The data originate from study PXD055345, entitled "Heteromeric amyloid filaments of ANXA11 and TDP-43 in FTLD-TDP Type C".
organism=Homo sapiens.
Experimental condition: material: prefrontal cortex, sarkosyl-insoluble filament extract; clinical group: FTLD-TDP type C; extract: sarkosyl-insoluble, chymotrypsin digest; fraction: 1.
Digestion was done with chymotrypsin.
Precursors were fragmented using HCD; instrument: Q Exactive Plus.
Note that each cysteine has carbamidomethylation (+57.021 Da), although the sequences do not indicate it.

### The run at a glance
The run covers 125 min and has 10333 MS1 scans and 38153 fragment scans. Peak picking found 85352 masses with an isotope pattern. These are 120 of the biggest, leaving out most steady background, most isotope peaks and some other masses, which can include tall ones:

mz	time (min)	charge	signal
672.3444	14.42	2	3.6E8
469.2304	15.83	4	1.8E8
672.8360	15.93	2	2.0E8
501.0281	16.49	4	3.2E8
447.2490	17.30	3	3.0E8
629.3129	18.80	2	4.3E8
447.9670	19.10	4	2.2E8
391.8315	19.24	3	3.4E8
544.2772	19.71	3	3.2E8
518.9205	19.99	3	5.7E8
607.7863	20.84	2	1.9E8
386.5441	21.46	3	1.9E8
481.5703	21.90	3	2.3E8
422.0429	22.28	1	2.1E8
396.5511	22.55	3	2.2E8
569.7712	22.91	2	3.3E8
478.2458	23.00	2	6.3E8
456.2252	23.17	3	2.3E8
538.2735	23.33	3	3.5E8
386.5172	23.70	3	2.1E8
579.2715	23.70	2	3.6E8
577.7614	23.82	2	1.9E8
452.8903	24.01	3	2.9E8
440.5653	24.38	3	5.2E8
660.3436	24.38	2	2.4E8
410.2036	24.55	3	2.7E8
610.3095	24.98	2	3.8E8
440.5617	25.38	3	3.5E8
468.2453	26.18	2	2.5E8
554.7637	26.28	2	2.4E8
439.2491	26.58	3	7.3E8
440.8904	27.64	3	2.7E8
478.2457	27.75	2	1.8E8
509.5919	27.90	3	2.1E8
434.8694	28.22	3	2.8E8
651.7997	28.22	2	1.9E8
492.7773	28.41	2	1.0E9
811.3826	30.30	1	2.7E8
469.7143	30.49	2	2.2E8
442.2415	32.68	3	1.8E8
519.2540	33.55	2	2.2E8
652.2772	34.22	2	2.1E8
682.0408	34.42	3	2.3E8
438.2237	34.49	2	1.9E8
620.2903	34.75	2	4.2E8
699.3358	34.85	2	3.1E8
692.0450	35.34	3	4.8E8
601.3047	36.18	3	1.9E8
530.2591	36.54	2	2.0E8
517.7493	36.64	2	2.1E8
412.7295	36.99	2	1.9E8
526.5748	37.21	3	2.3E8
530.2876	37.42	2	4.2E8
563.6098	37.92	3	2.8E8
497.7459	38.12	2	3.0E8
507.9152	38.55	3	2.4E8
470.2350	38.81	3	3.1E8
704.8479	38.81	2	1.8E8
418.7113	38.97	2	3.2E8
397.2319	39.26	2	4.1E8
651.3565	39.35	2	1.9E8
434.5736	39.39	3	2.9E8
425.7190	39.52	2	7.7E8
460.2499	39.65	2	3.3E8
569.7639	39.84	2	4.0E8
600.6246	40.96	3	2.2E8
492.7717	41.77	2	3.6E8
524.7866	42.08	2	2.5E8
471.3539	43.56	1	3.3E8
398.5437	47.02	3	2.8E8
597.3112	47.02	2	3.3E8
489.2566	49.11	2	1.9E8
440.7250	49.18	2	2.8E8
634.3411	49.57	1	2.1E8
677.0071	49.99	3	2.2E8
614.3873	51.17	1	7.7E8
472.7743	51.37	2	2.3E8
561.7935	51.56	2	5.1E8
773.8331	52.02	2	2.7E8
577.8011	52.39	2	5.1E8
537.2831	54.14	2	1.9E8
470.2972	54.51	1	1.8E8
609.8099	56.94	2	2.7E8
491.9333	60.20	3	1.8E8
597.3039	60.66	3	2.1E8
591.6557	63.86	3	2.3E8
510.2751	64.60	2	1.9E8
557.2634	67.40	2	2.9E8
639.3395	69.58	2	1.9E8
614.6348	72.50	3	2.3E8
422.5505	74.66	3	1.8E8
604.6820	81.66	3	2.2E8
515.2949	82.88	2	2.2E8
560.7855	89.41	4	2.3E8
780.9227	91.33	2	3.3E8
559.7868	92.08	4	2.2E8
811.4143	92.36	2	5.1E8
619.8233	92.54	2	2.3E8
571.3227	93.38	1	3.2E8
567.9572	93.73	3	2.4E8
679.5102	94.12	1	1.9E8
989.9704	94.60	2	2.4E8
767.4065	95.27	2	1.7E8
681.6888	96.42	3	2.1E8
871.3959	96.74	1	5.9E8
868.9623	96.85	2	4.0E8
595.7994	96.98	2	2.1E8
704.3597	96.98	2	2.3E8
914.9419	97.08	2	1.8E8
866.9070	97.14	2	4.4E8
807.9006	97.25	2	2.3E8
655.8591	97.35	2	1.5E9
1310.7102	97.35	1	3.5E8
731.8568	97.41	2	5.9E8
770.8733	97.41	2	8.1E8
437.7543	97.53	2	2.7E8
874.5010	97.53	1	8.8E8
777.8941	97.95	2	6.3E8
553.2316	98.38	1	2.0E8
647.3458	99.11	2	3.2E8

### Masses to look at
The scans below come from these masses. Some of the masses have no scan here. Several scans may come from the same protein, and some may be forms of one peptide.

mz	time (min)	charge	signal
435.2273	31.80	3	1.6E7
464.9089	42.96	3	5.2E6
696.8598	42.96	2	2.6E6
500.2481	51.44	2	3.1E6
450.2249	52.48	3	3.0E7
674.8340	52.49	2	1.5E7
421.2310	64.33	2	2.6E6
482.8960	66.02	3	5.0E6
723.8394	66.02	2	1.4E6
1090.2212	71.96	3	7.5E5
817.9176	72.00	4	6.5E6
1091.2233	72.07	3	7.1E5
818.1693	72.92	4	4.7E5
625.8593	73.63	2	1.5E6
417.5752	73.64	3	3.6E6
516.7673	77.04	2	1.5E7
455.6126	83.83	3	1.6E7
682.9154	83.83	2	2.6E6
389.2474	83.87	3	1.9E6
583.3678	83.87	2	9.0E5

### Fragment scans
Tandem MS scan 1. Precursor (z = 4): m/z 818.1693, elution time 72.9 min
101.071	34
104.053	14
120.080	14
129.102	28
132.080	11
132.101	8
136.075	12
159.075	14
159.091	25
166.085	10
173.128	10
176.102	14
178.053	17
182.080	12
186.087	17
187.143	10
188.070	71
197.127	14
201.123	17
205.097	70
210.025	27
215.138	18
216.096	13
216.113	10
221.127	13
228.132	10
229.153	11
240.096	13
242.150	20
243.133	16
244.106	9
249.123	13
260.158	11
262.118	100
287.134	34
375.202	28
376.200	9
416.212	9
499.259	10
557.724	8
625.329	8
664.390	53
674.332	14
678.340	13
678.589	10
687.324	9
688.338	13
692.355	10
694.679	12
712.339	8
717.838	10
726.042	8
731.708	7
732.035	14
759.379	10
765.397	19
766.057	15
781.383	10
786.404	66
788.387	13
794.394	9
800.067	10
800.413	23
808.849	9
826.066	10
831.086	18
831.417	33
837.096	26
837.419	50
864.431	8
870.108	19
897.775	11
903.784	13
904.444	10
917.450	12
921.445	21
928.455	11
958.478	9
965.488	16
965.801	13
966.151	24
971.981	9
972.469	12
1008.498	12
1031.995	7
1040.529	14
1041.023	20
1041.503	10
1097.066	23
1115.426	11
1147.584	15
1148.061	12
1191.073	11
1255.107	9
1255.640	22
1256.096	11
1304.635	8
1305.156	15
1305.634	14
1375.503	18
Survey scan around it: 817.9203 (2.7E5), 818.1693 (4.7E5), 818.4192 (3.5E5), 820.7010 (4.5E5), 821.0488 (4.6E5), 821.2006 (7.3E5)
Assigned peaks:
205.097	y1 +W
262.118	y2 +G
375.202	y3 +I
215.138	b2 +IT
625.329	b11^2
1040.529	b18^2
1097.066	b19^2 +I
731.708	b19^3
1147.584	b20^2 +T
765.397	b20^3
794.394	b21^3 +S
837.096	b22^3 +Q
870.108	b23^3 +V
903.784	b24^3 +T
965.488	b26^3 +GQ
244.106	y2-H2O
958.478	y9-NH3
1305.634	y23-H2O^2
197.127	b2-H2O
1031.995	b18-NH3^2
187.143	a2
287.134	internal-TGQ
416.212	internal-TSQV
101.071	imm Q
159.091	imm W
1041.023	b18^2 M+1
Likeliest peptide: ITQQGIKSQHQTKEEQSQITSQVTGQIGW as its M+1 isotope
Match confidence: 85%
Runners-up: something unlisted, probability 15%
Protein: AP-2 complex subunit mu (AP2M1, Q96CW1)

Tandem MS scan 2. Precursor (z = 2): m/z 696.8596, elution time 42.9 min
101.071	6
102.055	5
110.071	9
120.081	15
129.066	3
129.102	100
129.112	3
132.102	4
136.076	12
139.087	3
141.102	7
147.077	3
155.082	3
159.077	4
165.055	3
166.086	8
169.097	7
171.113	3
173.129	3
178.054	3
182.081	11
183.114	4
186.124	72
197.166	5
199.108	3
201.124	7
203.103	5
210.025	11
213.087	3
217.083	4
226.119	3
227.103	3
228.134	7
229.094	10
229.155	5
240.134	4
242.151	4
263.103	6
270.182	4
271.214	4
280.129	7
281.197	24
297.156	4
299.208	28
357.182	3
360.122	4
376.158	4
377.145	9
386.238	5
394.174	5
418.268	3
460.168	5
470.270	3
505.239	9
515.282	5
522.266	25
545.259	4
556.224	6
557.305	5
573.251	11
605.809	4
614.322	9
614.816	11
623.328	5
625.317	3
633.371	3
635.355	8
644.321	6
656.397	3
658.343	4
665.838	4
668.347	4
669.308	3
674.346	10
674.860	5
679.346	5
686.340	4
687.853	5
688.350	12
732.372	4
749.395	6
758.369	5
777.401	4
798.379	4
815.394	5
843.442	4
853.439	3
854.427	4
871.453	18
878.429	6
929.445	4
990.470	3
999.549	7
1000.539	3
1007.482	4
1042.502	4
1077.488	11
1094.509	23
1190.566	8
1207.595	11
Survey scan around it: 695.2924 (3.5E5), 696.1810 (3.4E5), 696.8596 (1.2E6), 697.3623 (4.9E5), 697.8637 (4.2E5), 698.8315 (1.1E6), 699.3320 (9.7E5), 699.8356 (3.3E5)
Assigned peaks:
166.086	y1 +F
280.129	y2 +N
394.174	y3 +N
522.266	y4 +K
635.355	y5 +I
749.395	y6 +N
878.429	y7 +E
1007.482	y8 +E
1094.509	y9 +S
1207.595	y10 +I
668.347	y11^2 +K
186.124	b2 +GK
299.208	b3 +I
386.238	b4 +S
515.282	b5 +E
644.321	b6 +E
758.369	b7 +N
871.453	b8 +I
999.549	b9 +K
557.305	b10^2 +N
614.322	b11^2 +N
263.103	y2-NH3
376.158	y3-H2O
377.145	y3-NH3
505.239	y4-NH3
732.372	y6-NH3
1077.488	y9-NH3
1190.566	y10-NH3
169.097	b2-NH3
281.197	b3-H2O
853.439	b8-H2O
854.427	b8-NH3
605.809	b11-NH3^2
271.214	a3
687.853	precursor-H2O^2
688.350	precursor-NH3^2
173.129	internal-IS-CO
183.114	internal-IS-H2O
201.124	internal-IS
217.083	internal-SE
228.134	internal-NI
229.094	internal-NN
460.168	internal-SEEN
470.270	internal-NIKN
102.055	imm E
120.081	imm F
Likeliest peptide: GKISEENIKNNF
Match confidence: 99%
Protein: AP-2 complex subunit mu (AP2M1, Q96CW1)

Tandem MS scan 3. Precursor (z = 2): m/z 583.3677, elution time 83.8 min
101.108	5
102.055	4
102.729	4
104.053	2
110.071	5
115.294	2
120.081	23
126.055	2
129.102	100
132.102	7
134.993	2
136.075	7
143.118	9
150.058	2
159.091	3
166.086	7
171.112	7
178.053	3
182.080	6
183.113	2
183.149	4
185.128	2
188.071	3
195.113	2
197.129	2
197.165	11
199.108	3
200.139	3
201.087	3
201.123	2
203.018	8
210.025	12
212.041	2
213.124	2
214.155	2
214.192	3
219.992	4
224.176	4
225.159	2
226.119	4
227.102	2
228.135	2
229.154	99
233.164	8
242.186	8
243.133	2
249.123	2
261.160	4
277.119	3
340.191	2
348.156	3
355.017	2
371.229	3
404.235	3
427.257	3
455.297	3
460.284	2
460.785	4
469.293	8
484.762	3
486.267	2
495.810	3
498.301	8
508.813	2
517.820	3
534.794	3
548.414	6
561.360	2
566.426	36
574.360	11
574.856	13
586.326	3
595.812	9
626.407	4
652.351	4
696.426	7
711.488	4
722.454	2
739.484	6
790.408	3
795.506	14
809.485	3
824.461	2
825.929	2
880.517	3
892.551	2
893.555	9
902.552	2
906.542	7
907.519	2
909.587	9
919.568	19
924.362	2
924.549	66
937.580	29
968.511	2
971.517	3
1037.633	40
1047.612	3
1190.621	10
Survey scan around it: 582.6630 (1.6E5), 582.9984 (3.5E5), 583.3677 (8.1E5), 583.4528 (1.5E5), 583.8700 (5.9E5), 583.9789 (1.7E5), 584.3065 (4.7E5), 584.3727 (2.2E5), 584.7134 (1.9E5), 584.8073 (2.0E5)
Assigned peaks:
132.102	y1 +L
229.154	y2 +P
427.257	y4 +PT
795.506	y7 +VRI
924.549	y8 +E
1037.633	y9 +I
242.186	b2 +KI
371.229	b3 +E
739.484	b6 +VRI
937.580	b8 +PT
469.293	b8^2
517.820	b9^2 +P
906.542	y8-H2O
907.519	y8-NH3
224.176	b2-H2O
225.159	b2-NH3
722.454	b6-NH3
919.568	b8-H2O
460.284	b8-H2O^2
460.785	b8-NH3^2
508.813	b9-H2O^2
101.108	a1
214.192	a2
711.488	a6
909.587	a8
574.360	precursor-H2O^2
574.856	precursor-NH3^2
171.112	internal-PT-CO
199.108	internal-PT
243.133	internal-IE
498.301	internal-IEVR
102.055	imm E
Likeliest peptide: KIEVRIPTPL
Match confidence: 99%
Protein: AP-2 complex subunit mu (AP2M1, Q96CW1)

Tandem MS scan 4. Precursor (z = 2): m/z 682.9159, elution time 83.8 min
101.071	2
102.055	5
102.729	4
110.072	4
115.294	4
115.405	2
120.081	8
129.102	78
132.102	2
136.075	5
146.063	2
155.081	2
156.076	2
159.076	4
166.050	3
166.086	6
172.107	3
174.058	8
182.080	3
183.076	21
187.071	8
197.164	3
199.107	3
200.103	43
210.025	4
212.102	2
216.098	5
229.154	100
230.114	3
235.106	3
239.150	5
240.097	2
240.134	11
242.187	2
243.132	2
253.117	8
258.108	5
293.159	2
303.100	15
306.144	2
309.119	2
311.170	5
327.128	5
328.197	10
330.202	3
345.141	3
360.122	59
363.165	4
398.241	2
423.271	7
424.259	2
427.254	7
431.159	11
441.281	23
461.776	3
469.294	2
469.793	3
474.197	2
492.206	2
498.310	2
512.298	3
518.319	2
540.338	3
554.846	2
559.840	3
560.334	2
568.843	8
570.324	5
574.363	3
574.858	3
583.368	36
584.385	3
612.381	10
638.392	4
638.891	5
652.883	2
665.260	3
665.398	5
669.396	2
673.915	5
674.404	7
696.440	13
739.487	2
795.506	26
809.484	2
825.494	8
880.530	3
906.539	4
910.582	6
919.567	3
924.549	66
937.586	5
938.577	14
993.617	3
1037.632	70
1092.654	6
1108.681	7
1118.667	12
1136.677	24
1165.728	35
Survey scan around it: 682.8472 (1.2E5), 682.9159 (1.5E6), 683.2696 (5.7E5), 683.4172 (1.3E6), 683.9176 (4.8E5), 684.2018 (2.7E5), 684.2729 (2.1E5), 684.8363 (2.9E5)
Compared with scan 3, the neutral mass is about 199.10 Da heavier. Recurring here: that scan's y1, y2, y4, y7, y8 and y9. Shifted by that mass, divided by the ion's charge: scan 3's b2 to 441.281 (b4 here), b3 to 570.324 (b5 here), b6 to 938.577 (b8 here), b8 to 1136.677 (b10 here), b8^2 to 568.843 (b10^2 here).
Assigned peaks:
132.102	y1 +L
229.154	y2 +P
330.202	y3 +T
427.254	y4 +P
540.338	y5 +I
696.440	y6 +R
795.506	y7 +V
924.549	y8 +E
1037.632	y9 +I
1165.728	y10 +K
583.368	y10^2
200.103	b2 +AQ
328.197	b3 +K
441.281	b4 +I
570.324	b5 +E
669.396	b6 +V
825.494	b7 +R
938.577	b8 +I
469.793	b8^2
518.319	b9^2 +P
1136.677	b10 +T
568.843	b10^2
906.539	y8-H2O
574.363	y10-H2O^2
574.858	y10-NH3^2
638.392	y11-H2O^2
183.076	b2-NH3
311.170	b3-NH3
423.271	b4-H2O
424.259	b4-NH3
1118.667	b10-H2O
559.840	b10-H2O^2
560.334	b10-NH3^2
172.107	a2
910.582	a8
1108.681	a10
673.915	precursor-H2O^2
674.404	precursor-NH3^2
199.107	internal-PT
242.187	internal-KI
243.132	internal-IE
101.071	imm Q
102.055	imm E
638.891	y11-H2O^2 M+1
Likeliest peptide: AQKIEVRIPTPL
Match confidence: 99%
Protein: AP-2 complex subunit mu (AP2M1, Q96CW1)

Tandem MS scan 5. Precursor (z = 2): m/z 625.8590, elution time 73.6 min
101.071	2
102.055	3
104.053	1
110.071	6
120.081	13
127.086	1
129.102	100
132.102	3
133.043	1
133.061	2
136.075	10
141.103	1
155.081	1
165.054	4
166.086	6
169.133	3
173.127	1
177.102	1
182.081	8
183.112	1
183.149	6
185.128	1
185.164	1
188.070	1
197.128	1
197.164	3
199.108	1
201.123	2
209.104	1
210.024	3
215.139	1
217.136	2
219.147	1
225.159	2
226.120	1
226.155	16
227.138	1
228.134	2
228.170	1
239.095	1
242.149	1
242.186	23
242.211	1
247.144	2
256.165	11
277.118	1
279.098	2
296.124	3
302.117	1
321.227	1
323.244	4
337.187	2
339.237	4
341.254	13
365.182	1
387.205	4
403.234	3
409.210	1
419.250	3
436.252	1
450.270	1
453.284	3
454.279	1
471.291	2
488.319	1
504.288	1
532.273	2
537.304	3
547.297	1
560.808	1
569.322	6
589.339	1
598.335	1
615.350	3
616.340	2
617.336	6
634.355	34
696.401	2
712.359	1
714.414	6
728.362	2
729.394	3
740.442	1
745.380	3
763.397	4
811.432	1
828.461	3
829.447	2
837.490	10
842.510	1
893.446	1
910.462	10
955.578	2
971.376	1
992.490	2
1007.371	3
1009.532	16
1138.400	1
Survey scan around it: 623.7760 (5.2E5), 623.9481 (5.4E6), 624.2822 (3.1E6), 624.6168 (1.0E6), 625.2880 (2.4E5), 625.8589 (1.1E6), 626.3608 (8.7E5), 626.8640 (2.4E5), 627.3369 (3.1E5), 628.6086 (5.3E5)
Assigned peaks:
182.081	y1 +Y
296.124	y2 +N
409.210	y3 +L
537.304	y4 +K
634.355	y5 +P
763.397	y6 +E
910.462	y7 +F
1009.532	y8 +V
569.322	y9^2 +K
242.186	b2 +LK
341.254	b3 +V
488.319	b4 +F
714.414	b6 +EP
842.510	b7 +K
279.098	y2-NH3
745.380	y6-H2O
893.446	y7-NH3
560.808	y9-NH3^2
225.159	b2-NH3
323.244	b3-H2O
471.291	b4-NH3
696.401	b6-H2O
339.237	internal-PKL
453.284	internal-PKLN
102.055	imm E
120.081	imm F
136.075	imm Y
Likeliest peptide: LKVFEPKLNY
Match confidence: 99%
Protein: AP-2 complex subunit mu (AP2M1, Q96CW1)

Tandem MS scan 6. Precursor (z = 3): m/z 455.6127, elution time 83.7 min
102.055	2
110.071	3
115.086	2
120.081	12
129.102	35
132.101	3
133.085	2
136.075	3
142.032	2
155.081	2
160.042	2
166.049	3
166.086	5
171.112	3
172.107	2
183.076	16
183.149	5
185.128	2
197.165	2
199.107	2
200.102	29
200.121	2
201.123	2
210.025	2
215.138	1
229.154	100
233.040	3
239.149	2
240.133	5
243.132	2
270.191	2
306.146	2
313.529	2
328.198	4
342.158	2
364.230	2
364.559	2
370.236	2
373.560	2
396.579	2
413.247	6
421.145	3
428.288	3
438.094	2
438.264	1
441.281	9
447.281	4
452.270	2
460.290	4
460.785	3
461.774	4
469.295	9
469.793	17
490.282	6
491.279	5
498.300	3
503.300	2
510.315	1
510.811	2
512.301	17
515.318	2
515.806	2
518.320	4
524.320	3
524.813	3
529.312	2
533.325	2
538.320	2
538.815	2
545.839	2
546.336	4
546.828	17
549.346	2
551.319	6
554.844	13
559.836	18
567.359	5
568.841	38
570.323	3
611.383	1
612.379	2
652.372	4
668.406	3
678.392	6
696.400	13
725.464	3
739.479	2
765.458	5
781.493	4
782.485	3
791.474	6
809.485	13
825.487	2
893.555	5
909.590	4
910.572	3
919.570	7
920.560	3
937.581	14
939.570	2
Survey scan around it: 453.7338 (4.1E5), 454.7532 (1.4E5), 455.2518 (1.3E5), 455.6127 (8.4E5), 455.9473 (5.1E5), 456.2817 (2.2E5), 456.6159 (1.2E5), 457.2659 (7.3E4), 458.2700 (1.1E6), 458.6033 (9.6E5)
Same neutral mass as scan 4, in a different charge state and at about the same time. Recurring here: that scan's b4, b5, b7, b8^2, b9^2, b10^2, y1 and y2.
Assigned peaks:
132.101	y1 +L
229.154	y2 +P
200.102	b2 +AQ
328.198	b3 +K
441.281	b4 +I
570.323	b5 +E
825.487	b7 +VR
413.247	b7^2
469.793	b8^2 +I
518.320	b9^2 +P
568.841	b10^2 +T
510.315	y9-H2O^2
510.811	y9-NH3^2
183.076	b2-NH3
920.560	b8-H2O
460.785	b8-H2O^2
559.836	b10-H2O^2
172.107	a2
171.112	internal-PT-CO
199.107	internal-PT
215.138	internal-IE-CO
243.132	internal-IE
270.191	internal-RI
498.300	internal-IEVR
102.055	imm E
Likeliest peptide: AQKIEVRIPTPL
Match confidence: 99%
Protein: AP-2 complex subunit mu (AP2M1, Q96CW1)

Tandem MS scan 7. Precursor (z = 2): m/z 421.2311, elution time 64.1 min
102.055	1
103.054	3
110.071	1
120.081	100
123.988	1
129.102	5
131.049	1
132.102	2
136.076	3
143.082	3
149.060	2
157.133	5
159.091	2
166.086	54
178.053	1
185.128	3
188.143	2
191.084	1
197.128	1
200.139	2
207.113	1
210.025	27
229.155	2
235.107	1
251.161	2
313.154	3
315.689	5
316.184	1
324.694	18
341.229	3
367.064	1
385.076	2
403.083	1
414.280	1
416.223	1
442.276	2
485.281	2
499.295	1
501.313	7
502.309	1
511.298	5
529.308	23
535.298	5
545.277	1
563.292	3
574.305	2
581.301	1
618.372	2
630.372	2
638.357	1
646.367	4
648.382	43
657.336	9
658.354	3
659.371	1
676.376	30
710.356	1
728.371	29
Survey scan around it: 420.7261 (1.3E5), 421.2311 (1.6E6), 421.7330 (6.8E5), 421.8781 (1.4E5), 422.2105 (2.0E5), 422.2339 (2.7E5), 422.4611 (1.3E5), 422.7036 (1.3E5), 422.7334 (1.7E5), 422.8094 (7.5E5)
Assigned peaks:
166.086	y1 +F
313.154	y2 +F
657.336	y5 +RTS
728.371	y6 +A
185.128	b2 +IA
341.229	b3 +R
442.276	b4 +T
529.308	b5 +S
676.376	b6 +F
710.356	y6-H2O
511.298	b5-H2O
157.133	a2
414.280	a4
501.313	a5
648.382	a6
207.113	internal-SF-CO
235.107	internal-SF
416.223	internal-ARTS
120.081	imm F
Likeliest peptide: IARTSFF
Match confidence: 99%
Protein: AP-2 complex subunit mu (AP2M1, Q96CW1)

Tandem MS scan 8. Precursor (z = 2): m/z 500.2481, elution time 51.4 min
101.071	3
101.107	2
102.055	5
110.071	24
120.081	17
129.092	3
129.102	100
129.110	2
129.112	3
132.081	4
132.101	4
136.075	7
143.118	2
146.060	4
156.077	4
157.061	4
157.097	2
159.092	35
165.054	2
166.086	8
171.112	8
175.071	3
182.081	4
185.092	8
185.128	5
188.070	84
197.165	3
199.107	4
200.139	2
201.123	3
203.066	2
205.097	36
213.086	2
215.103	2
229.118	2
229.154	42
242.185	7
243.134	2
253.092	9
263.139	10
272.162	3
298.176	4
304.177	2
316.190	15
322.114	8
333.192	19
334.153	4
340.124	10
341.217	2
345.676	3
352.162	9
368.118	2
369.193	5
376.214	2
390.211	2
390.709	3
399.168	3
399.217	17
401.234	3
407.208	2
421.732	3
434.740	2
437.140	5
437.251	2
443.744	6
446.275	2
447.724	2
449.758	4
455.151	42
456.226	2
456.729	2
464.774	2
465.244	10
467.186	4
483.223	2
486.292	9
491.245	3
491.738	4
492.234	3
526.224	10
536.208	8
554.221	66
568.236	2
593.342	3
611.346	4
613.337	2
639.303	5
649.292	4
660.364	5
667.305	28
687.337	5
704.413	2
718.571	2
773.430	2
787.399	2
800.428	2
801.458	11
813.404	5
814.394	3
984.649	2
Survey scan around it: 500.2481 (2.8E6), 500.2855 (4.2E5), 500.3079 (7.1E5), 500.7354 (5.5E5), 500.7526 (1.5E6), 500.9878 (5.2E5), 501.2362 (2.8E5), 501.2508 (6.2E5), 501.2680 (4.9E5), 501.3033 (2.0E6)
Assigned peaks:
205.097	y1 +W
333.192	y2 +K
446.275	y3 +I
660.364	y5 +DV
399.217	y6^2 +H
456.729	y7^2 +D
203.066	b2 +SD
340.124	b3 +H
455.151	b4 +D
554.221	b5 +V
667.305	b6 +I
334.153	b6^2
390.211	y6-H2O^2
390.709	y6-NH3^2
447.724	y7-H2O^2
322.114	b3-H2O
437.140	b4-H2O
536.208	b5-H2O
649.292	b6-H2O
175.071	a2
526.224	a5
491.245	precursor-H2O^2
491.738	precursor-NH3^2
352.162	internal-HDV
368.118	internal-DHD
465.244	internal-HDVI
467.186	internal-DHDV
101.107	imm K
110.071	imm H
159.092	imm W
Likeliest peptide: SDHDVIKW
Match confidence: 99%
Protein: AP-2 complex subunit mu (AP2M1, Q96CW1)

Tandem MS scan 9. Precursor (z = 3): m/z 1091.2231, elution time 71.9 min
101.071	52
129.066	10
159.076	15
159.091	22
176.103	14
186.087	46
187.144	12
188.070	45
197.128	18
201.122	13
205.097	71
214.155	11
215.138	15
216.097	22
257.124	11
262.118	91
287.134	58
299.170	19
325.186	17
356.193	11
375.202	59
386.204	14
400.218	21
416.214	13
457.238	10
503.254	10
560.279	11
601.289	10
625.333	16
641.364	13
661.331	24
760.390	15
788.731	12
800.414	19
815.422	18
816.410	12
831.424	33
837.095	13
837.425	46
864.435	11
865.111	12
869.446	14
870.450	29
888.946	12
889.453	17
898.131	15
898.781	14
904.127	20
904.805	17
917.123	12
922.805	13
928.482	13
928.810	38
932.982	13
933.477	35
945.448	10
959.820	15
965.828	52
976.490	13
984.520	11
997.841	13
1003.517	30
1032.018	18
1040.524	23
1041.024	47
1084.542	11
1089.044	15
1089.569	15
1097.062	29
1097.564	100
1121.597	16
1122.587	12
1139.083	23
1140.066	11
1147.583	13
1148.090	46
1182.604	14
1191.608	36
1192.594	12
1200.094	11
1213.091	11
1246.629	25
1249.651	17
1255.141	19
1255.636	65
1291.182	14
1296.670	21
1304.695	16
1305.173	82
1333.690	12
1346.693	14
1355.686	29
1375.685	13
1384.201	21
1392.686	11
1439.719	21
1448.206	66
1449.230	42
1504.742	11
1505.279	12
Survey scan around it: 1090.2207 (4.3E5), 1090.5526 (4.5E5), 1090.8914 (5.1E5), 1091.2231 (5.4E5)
Assigned peaks:
205.097	y1 +W
262.118	y2 +G
375.202	y3 +I
503.254	y4 +Q
560.279	y5 +G
661.331	y6 +T
760.390	y7 +V
889.453	y8 +Q[+0.9840]
976.490	y9 +S
215.138	b2 +IT
641.364	b6
1121.597	b10
1249.651	b11 +Q
625.333	b11^2
932.982	b16^2
1040.524	b18^2 +SQ
1097.062	b19^2 +I
1147.583	b20^2 +T
1255.636	b22^2 +SQ[+0.9840]
1305.173	b23^2 +V
1355.686	b24^2 +T
1384.201	b25^2 +G
1448.206	b26^2 +Q
1504.742	b27^2 +I
197.128	b2-H2O
325.186	b3-H2O
1333.690	b12-NH3
1032.018	b18-NH3^2
1139.083	b20-NH3^2
1182.604	b21-NH3^2
1246.629	b22-H2O^2
1296.670	b23-NH3^2
1346.693	b24-H2O^2
1375.685	b25-NH3^2
1439.719	b26-NH3^2
187.144	a2
1084.542	precursor-H2O^3
159.076	internal-TG
186.087	internal-QG
201.122	internal-VT
216.097	internal-SQ
257.124	internal-QQ
287.134	internal-TGQ
299.170	internal-QGI
356.193	internal-GQIG
386.204	internal-VTGQ
400.218	internal-TGQI
457.238	internal-QSQI
101.071	imm Q
159.091	imm W
933.477	b16^2 M+1
1041.024	b18^2 M+1
1097.564	b19^2 M+1
1148.090	b20^2 M+1
Likeliest peptide: ITQQGIKSQHQTKEEQSQITSQ[+0.9840]VTGQIGW as its M+2 isotope
Match confidence: 35%
Runners-up: ITQQGIKSQHQTKEEQSQITSQVTGQIGW as its M+3 isotope, probability 30%; ITQQGIKSQHQTKEEQSQ[+0.9840]ITSQVTGQIGW as its M+2 isotope, probability 15%; something unlisted, probability 20%
Protein: AP-2 complex subunit mu (AP2M1, Q96CW1)

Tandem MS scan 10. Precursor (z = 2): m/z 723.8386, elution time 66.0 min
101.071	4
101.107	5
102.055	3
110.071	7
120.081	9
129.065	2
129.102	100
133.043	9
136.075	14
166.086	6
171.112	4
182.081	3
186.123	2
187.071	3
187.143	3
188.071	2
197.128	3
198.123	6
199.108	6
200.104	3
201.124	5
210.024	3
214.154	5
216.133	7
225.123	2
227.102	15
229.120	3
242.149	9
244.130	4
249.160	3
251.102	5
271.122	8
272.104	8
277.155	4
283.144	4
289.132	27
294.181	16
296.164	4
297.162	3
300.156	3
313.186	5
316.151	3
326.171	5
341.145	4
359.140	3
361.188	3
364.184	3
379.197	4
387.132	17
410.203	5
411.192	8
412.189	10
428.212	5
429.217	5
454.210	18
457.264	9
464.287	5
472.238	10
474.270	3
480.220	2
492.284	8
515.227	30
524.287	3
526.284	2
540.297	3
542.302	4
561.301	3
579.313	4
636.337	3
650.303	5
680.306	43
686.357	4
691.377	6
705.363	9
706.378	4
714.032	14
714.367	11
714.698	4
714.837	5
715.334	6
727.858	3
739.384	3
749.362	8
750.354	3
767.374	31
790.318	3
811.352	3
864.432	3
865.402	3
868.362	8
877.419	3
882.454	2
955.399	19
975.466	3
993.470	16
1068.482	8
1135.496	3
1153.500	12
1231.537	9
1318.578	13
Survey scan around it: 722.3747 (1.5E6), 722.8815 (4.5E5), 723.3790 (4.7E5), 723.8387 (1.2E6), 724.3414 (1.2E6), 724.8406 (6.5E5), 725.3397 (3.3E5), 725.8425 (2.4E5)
Assigned peaks:
166.086	y1 +F
294.181	y2 +K
454.210	y3 +C
680.306	y5 +PE
811.352	y6 +M
868.362	y7 +G
955.399	y8 +S
1068.482	y9 +L
1231.537	y10 +Y
1318.578	y11 +S
216.133	b2 +KS
379.197	b3 +Y
492.284	b4 +L
579.313	b5 +S
636.337	b6 +G
767.374	b7 +M
864.432	b8 +P
993.470	b9 +E
1153.500	b10 +C
277.155	y2-NH3
198.123	b2-H2O
199.108	b2-NH3
361.188	b3-H2O
474.270	b4-H2O
561.301	b5-H2O
749.362	b7-H2O
750.354	b7-NH3
975.466	b9-H2O
1135.496	b10-H2O
101.107	a1
464.287	a4
739.384	a7
714.837	precursor-H2O^2
364.184	internal-SYL
387.132	internal-PEC
515.227	internal-PECK
102.055	imm E
120.081	imm F
133.043	imm C(cam)
136.075	imm Y
715.334	precursor-H2O^2 M+1
Likeliest peptide: KSYLSGMPECKF
Match confidence: 99%
Protein: AP-2 complex subunit mu (AP2M1, Q96CW1)

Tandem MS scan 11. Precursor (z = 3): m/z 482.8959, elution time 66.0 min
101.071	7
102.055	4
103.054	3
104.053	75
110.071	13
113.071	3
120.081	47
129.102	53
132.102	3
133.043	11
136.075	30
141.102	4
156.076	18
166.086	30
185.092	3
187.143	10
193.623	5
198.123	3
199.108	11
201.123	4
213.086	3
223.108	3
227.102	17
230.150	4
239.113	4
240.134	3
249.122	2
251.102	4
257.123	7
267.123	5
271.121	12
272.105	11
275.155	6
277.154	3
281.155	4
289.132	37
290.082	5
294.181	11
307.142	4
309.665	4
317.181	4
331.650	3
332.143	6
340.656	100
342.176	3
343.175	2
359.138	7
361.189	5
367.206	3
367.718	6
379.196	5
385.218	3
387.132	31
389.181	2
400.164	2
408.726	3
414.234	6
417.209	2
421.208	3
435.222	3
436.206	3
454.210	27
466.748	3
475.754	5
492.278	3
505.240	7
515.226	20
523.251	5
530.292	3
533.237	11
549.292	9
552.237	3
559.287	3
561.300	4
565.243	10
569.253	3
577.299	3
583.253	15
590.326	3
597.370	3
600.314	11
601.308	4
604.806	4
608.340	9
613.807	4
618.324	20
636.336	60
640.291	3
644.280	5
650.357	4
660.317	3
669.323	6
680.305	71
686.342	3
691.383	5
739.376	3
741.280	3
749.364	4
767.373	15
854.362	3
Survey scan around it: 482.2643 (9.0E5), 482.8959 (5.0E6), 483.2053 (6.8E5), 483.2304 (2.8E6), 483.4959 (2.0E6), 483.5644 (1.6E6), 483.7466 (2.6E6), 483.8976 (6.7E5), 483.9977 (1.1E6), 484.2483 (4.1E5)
Same neutral mass as scan 10, in a different charge state and at about the same time. The peaks in common include scan 10's b3, b4, b6, b7, y1, y2, y3 and y5.
Assigned peaks:
166.086	y1 +F
294.181	y2 +K
454.210	y3 +C
583.253	y4 +E
680.305	y5 +P
340.656	y5^2
379.196	b3 +KSY
492.278	b4 +L
636.336	b6 +SG
767.373	b7 +M
277.154	y2-NH3
565.243	y4-H2O
331.650	y5-H2O^2
332.143	y5-NH3^2
198.123	b2-H2O
199.108	b2-NH3
361.189	b3-H2O
561.300	b5-H2O
281.155	b5-H2O^2
618.324	b6-H2O
309.665	b6-H2O^2
749.364	b7-H2O
608.340	a6
739.376	a7
201.123	internal-LS
223.108	internal-SY-CO
227.102	internal-PE
251.102	internal-SY
289.132	internal-CK
290.082	internal-EC
387.132	internal-PEC
389.181	internal-LSGM
421.208	internal-YLSG
515.226	internal-PECK
102.055	imm E
104.053	imm M
120.081	imm F
133.043	imm C(cam)
136.075	imm Y
Likeliest peptide: KSYLSGMPECKF
Match confidence: 99%
Protein: AP-2 complex subunit mu (AP2M1, Q96CW1)

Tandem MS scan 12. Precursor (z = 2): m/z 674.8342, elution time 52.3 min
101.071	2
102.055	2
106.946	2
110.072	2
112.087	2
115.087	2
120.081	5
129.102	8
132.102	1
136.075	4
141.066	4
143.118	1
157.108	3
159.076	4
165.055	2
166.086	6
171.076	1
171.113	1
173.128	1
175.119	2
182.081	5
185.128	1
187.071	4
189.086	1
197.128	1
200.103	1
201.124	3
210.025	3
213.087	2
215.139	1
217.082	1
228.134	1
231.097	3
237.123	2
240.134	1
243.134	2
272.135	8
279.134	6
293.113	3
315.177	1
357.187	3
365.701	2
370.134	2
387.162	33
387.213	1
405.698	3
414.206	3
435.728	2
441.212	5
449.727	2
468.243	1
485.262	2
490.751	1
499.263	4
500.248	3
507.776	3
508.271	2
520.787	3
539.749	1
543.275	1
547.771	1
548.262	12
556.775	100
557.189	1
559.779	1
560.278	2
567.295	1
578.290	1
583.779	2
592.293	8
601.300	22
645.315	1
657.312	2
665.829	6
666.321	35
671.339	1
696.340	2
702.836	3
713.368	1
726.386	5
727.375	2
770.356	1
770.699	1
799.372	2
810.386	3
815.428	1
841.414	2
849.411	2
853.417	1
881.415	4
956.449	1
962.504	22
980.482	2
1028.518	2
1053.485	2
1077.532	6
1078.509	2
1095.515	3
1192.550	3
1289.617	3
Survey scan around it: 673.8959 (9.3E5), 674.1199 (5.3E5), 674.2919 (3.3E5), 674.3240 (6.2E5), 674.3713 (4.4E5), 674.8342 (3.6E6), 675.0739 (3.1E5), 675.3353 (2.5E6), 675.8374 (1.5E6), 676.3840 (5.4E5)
Assigned peaks:
166.086	y1 +F
237.123	y2 +A
849.411	y8
962.504	y9 +I
1077.532	y10 +D
1192.550	y11 +D
272.135	b2 +RD
387.162	b3 +D
500.248	b4 +I
713.368	b6 +GR
357.187	b6^2
414.206	b7^2 +N
449.727	b8^2 +A
499.263	b9^2 +V
556.775	b10^2 +D
592.293	b11^2 +A
370.134	b3-NH3
696.340	b6-NH3
810.386	b7-NH3
405.698	b7-NH3^2
881.415	b8-NH3
441.212	b8-NH3^2
980.482	b9-NH3
490.751	b9-NH3^2
1095.515	b10-NH3
547.771	b10-H2O^2
548.262	b10-NH3^2
583.779	b11-NH3^2
665.829	precursor-H2O^2
666.321	precursor-NH3^2
143.118	internal-IG-CO
159.076	internal-DA-CO
171.113	internal-IG
187.071	internal-DA
112.087	imm R-NH3
120.081	imm F
Likeliest peptide: RDDIGRNAVDAF
Match confidence: 99%
Protein: AP-2 complex subunit mu (AP2M1, Q96CW1)

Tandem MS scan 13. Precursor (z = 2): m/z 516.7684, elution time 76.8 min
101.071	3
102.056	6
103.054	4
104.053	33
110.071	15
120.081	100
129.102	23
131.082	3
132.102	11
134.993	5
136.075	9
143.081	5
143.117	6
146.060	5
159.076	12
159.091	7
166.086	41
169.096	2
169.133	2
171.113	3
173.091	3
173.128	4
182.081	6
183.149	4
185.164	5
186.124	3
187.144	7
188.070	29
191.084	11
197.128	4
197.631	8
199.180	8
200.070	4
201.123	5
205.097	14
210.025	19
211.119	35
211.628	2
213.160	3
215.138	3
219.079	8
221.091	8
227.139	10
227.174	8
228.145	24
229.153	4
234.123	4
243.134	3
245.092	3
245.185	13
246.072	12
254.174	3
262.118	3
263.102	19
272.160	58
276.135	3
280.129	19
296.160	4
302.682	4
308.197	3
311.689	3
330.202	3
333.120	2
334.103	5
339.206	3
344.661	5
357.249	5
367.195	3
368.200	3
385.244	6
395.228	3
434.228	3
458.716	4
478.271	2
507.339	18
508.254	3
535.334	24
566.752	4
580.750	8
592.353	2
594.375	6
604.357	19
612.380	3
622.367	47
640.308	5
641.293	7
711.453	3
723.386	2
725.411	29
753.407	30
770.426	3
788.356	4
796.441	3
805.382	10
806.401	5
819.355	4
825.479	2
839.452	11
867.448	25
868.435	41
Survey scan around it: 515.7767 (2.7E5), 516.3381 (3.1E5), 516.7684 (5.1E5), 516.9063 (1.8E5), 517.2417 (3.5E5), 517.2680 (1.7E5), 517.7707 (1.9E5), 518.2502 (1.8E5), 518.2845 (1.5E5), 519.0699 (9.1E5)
Assigned peaks:
166.086	y1 +F
280.129	y2 +N
805.382	y7
228.145	b2 +AR
211.628	b4^2 +PP
535.334	b5 +I
622.367	b6 +S
311.689	b6^2
753.407	b7 +M
867.448	b8 +N
434.228	b8^2
262.118	y2-H2O
263.102	y2-NH3
788.356	y7-NH3
211.119	b2-NH3
604.357	b6-H2O
302.682	b6-H2O^2
368.200	b7-H2O^2
507.339	a5
594.375	a6
725.411	a7
839.452	a8
508.254	precursor-NH3^2
173.128	internal-IS-CO
191.084	internal-SM-CO
201.123	internal-IS
219.079	internal-SM
308.197	internal-PPI
333.120	internal-SMN
395.228	internal-PPIS
640.308	internal-PPISMN
104.053	imm M
120.081	imm F
Likeliest peptide: ARPPISMNF
Match confidence: 99%
Protein: AP-2 complex subunit mu (AP2M1, Q96CW1)

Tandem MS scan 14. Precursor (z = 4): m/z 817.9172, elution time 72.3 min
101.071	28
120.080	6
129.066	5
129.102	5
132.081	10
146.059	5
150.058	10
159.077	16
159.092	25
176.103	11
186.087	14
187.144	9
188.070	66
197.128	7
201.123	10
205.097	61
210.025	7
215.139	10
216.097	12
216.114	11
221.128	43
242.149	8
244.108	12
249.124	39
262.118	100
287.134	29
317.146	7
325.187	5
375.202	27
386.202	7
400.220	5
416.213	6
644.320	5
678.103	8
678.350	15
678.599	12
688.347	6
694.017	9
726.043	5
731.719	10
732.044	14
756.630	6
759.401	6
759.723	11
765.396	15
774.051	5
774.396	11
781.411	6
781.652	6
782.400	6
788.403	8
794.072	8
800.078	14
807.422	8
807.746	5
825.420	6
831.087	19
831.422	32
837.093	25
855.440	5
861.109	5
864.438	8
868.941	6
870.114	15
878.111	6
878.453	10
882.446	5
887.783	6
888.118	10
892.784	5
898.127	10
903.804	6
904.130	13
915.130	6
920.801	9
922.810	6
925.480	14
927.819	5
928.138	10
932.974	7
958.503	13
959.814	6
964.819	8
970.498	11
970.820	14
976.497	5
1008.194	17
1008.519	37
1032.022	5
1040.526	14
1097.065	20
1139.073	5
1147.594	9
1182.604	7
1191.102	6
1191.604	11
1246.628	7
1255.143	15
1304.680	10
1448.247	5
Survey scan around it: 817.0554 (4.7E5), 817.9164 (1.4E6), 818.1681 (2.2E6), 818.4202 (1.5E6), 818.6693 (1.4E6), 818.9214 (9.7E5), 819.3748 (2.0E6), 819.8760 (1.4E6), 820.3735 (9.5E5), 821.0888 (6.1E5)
Assigned peaks:
205.097	y1 +W
262.118	y2 +G
375.202	y3 +I
215.139	b2 +IT
868.941	b15^2
932.974	b16^2 +Q
976.497	b17^2 +S
1040.526	b18^2 +Q
694.017	b18^3
1097.065	b19^2 +I
731.719	b19^3
1147.594	b20^2 +T
765.396	b20^3
1191.102	b21^2 +S
1255.143	b22^2 +Q
837.093	b22^3
1304.680	b23^2 +V
870.114	b23^3
903.804	b24^3 +T
922.810	b25^3 +G
244.108	y2-H2O
197.128	b2-H2O
325.187	b3-H2O
1032.022	b18-NH3^2
1139.073	b20-NH3^2
1182.604	b21-NH3^2
1246.628	b22-NH3^2
187.144	a2
287.134	internal-TGQ
317.146	internal-TSQ
386.202	internal-QVTG
400.220	internal-TGQI
416.213	internal-TSQV
101.071	imm Q
159.092	imm W
904.130	b24^3 M+1
1191.604	b21^2 M+1
Likeliest peptide: ITQQGIKSQHQTKEEQSQITSQVTGQIGW
Match confidence: 99%
Protein: AP-2 complex subunit mu (AP2M1, Q96CW1)

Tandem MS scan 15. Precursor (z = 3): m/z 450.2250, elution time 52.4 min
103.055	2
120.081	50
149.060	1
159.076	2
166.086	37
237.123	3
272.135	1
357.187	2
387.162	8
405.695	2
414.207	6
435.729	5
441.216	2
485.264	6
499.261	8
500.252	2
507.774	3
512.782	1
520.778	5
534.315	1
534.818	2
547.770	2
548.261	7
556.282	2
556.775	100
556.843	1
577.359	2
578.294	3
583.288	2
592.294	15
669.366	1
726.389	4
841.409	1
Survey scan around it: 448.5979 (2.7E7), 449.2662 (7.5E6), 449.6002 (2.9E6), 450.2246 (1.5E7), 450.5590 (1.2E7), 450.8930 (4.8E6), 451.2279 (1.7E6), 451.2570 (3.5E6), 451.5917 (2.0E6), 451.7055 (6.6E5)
The same neutral mass as scan 12, at another charge and at about the same time. Recurring here: scan 12's b3, b6^2, b7^2, b9^2, b10^2, b11^2, y1 and y2.
Assigned peaks:
166.086	y1 +F
237.123	y2 +A
272.135	b2 +RD
387.162	b3 +D
357.187	b6^2 +IGR
414.207	b7^2 +N
499.261	b9^2 +AV
556.775	b10^2 +D
592.294	b11^2 +A
405.695	b7-NH3^2
441.216	b8-NH3^2
547.770	b10-H2O^2
548.261	b10-NH3^2
583.288	b11-H2O^2
120.081	imm F
Likeliest peptide: RDDIGRNAVDAF
Match confidence: 99%
Protein: AP-2 complex subunit mu (AP2M1, Q96CW1)

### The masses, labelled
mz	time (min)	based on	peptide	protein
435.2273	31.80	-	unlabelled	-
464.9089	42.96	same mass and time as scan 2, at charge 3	GKISEENIKNNF	AP2M1
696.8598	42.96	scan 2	GKISEENIKNNF	AP2M1
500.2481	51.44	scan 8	SDHDVIKW	AP2M1
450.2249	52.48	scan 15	RDDIGRNAVDAF	AP2M1
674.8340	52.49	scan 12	RDDIGRNAVDAF	AP2M1
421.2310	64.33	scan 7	IARTSFF	AP2M1
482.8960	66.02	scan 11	KSYLSGMPECKF	AP2M1
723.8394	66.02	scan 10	KSYLSGMPECKF	AP2M1
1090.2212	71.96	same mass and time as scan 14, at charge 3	ITQQGIKSQHQTKEEQSQITSQVTGQIGW	AP2M1
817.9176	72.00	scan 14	ITQQGIKSQHQTKEEQSQITSQVTGQIGW	AP2M1
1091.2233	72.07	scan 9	ITQQGIKSQHQTKEEQSQITSQ[+0.9840]VTGQIGW as its M+2 isotope (uncertain)	AP2M1
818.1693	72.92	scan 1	ITQQGIKSQHQTKEEQSQITSQVTGQIGW as its M+1 isotope	AP2M1
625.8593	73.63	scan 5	LKVFEPKLNY	AP2M1
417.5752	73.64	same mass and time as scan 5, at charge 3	LKVFEPKLNY	AP2M1
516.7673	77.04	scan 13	ARPPISMNF	AP2M1
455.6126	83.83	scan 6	AQKIEVRIPTPL	AP2M1
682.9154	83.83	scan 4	AQKIEVRIPTPL	AP2M1
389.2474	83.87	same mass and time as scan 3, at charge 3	KIEVRIPTPL	AP2M1
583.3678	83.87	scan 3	KIEVRIPTPL	AP2M1

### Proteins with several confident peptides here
- Scans 1, 2, 3, 4, 5, 6, 7, 8, 9, 10, 11, 12, 13, 14 and 15: 10 peptides of AP-2 complex subunit mu (AP2M1, Q96CW1). These scans cover residues 21-32, 50-56, 94-105, 133-161, 203-214, 317-328, 382-390 and 404-421 of its 435 residues.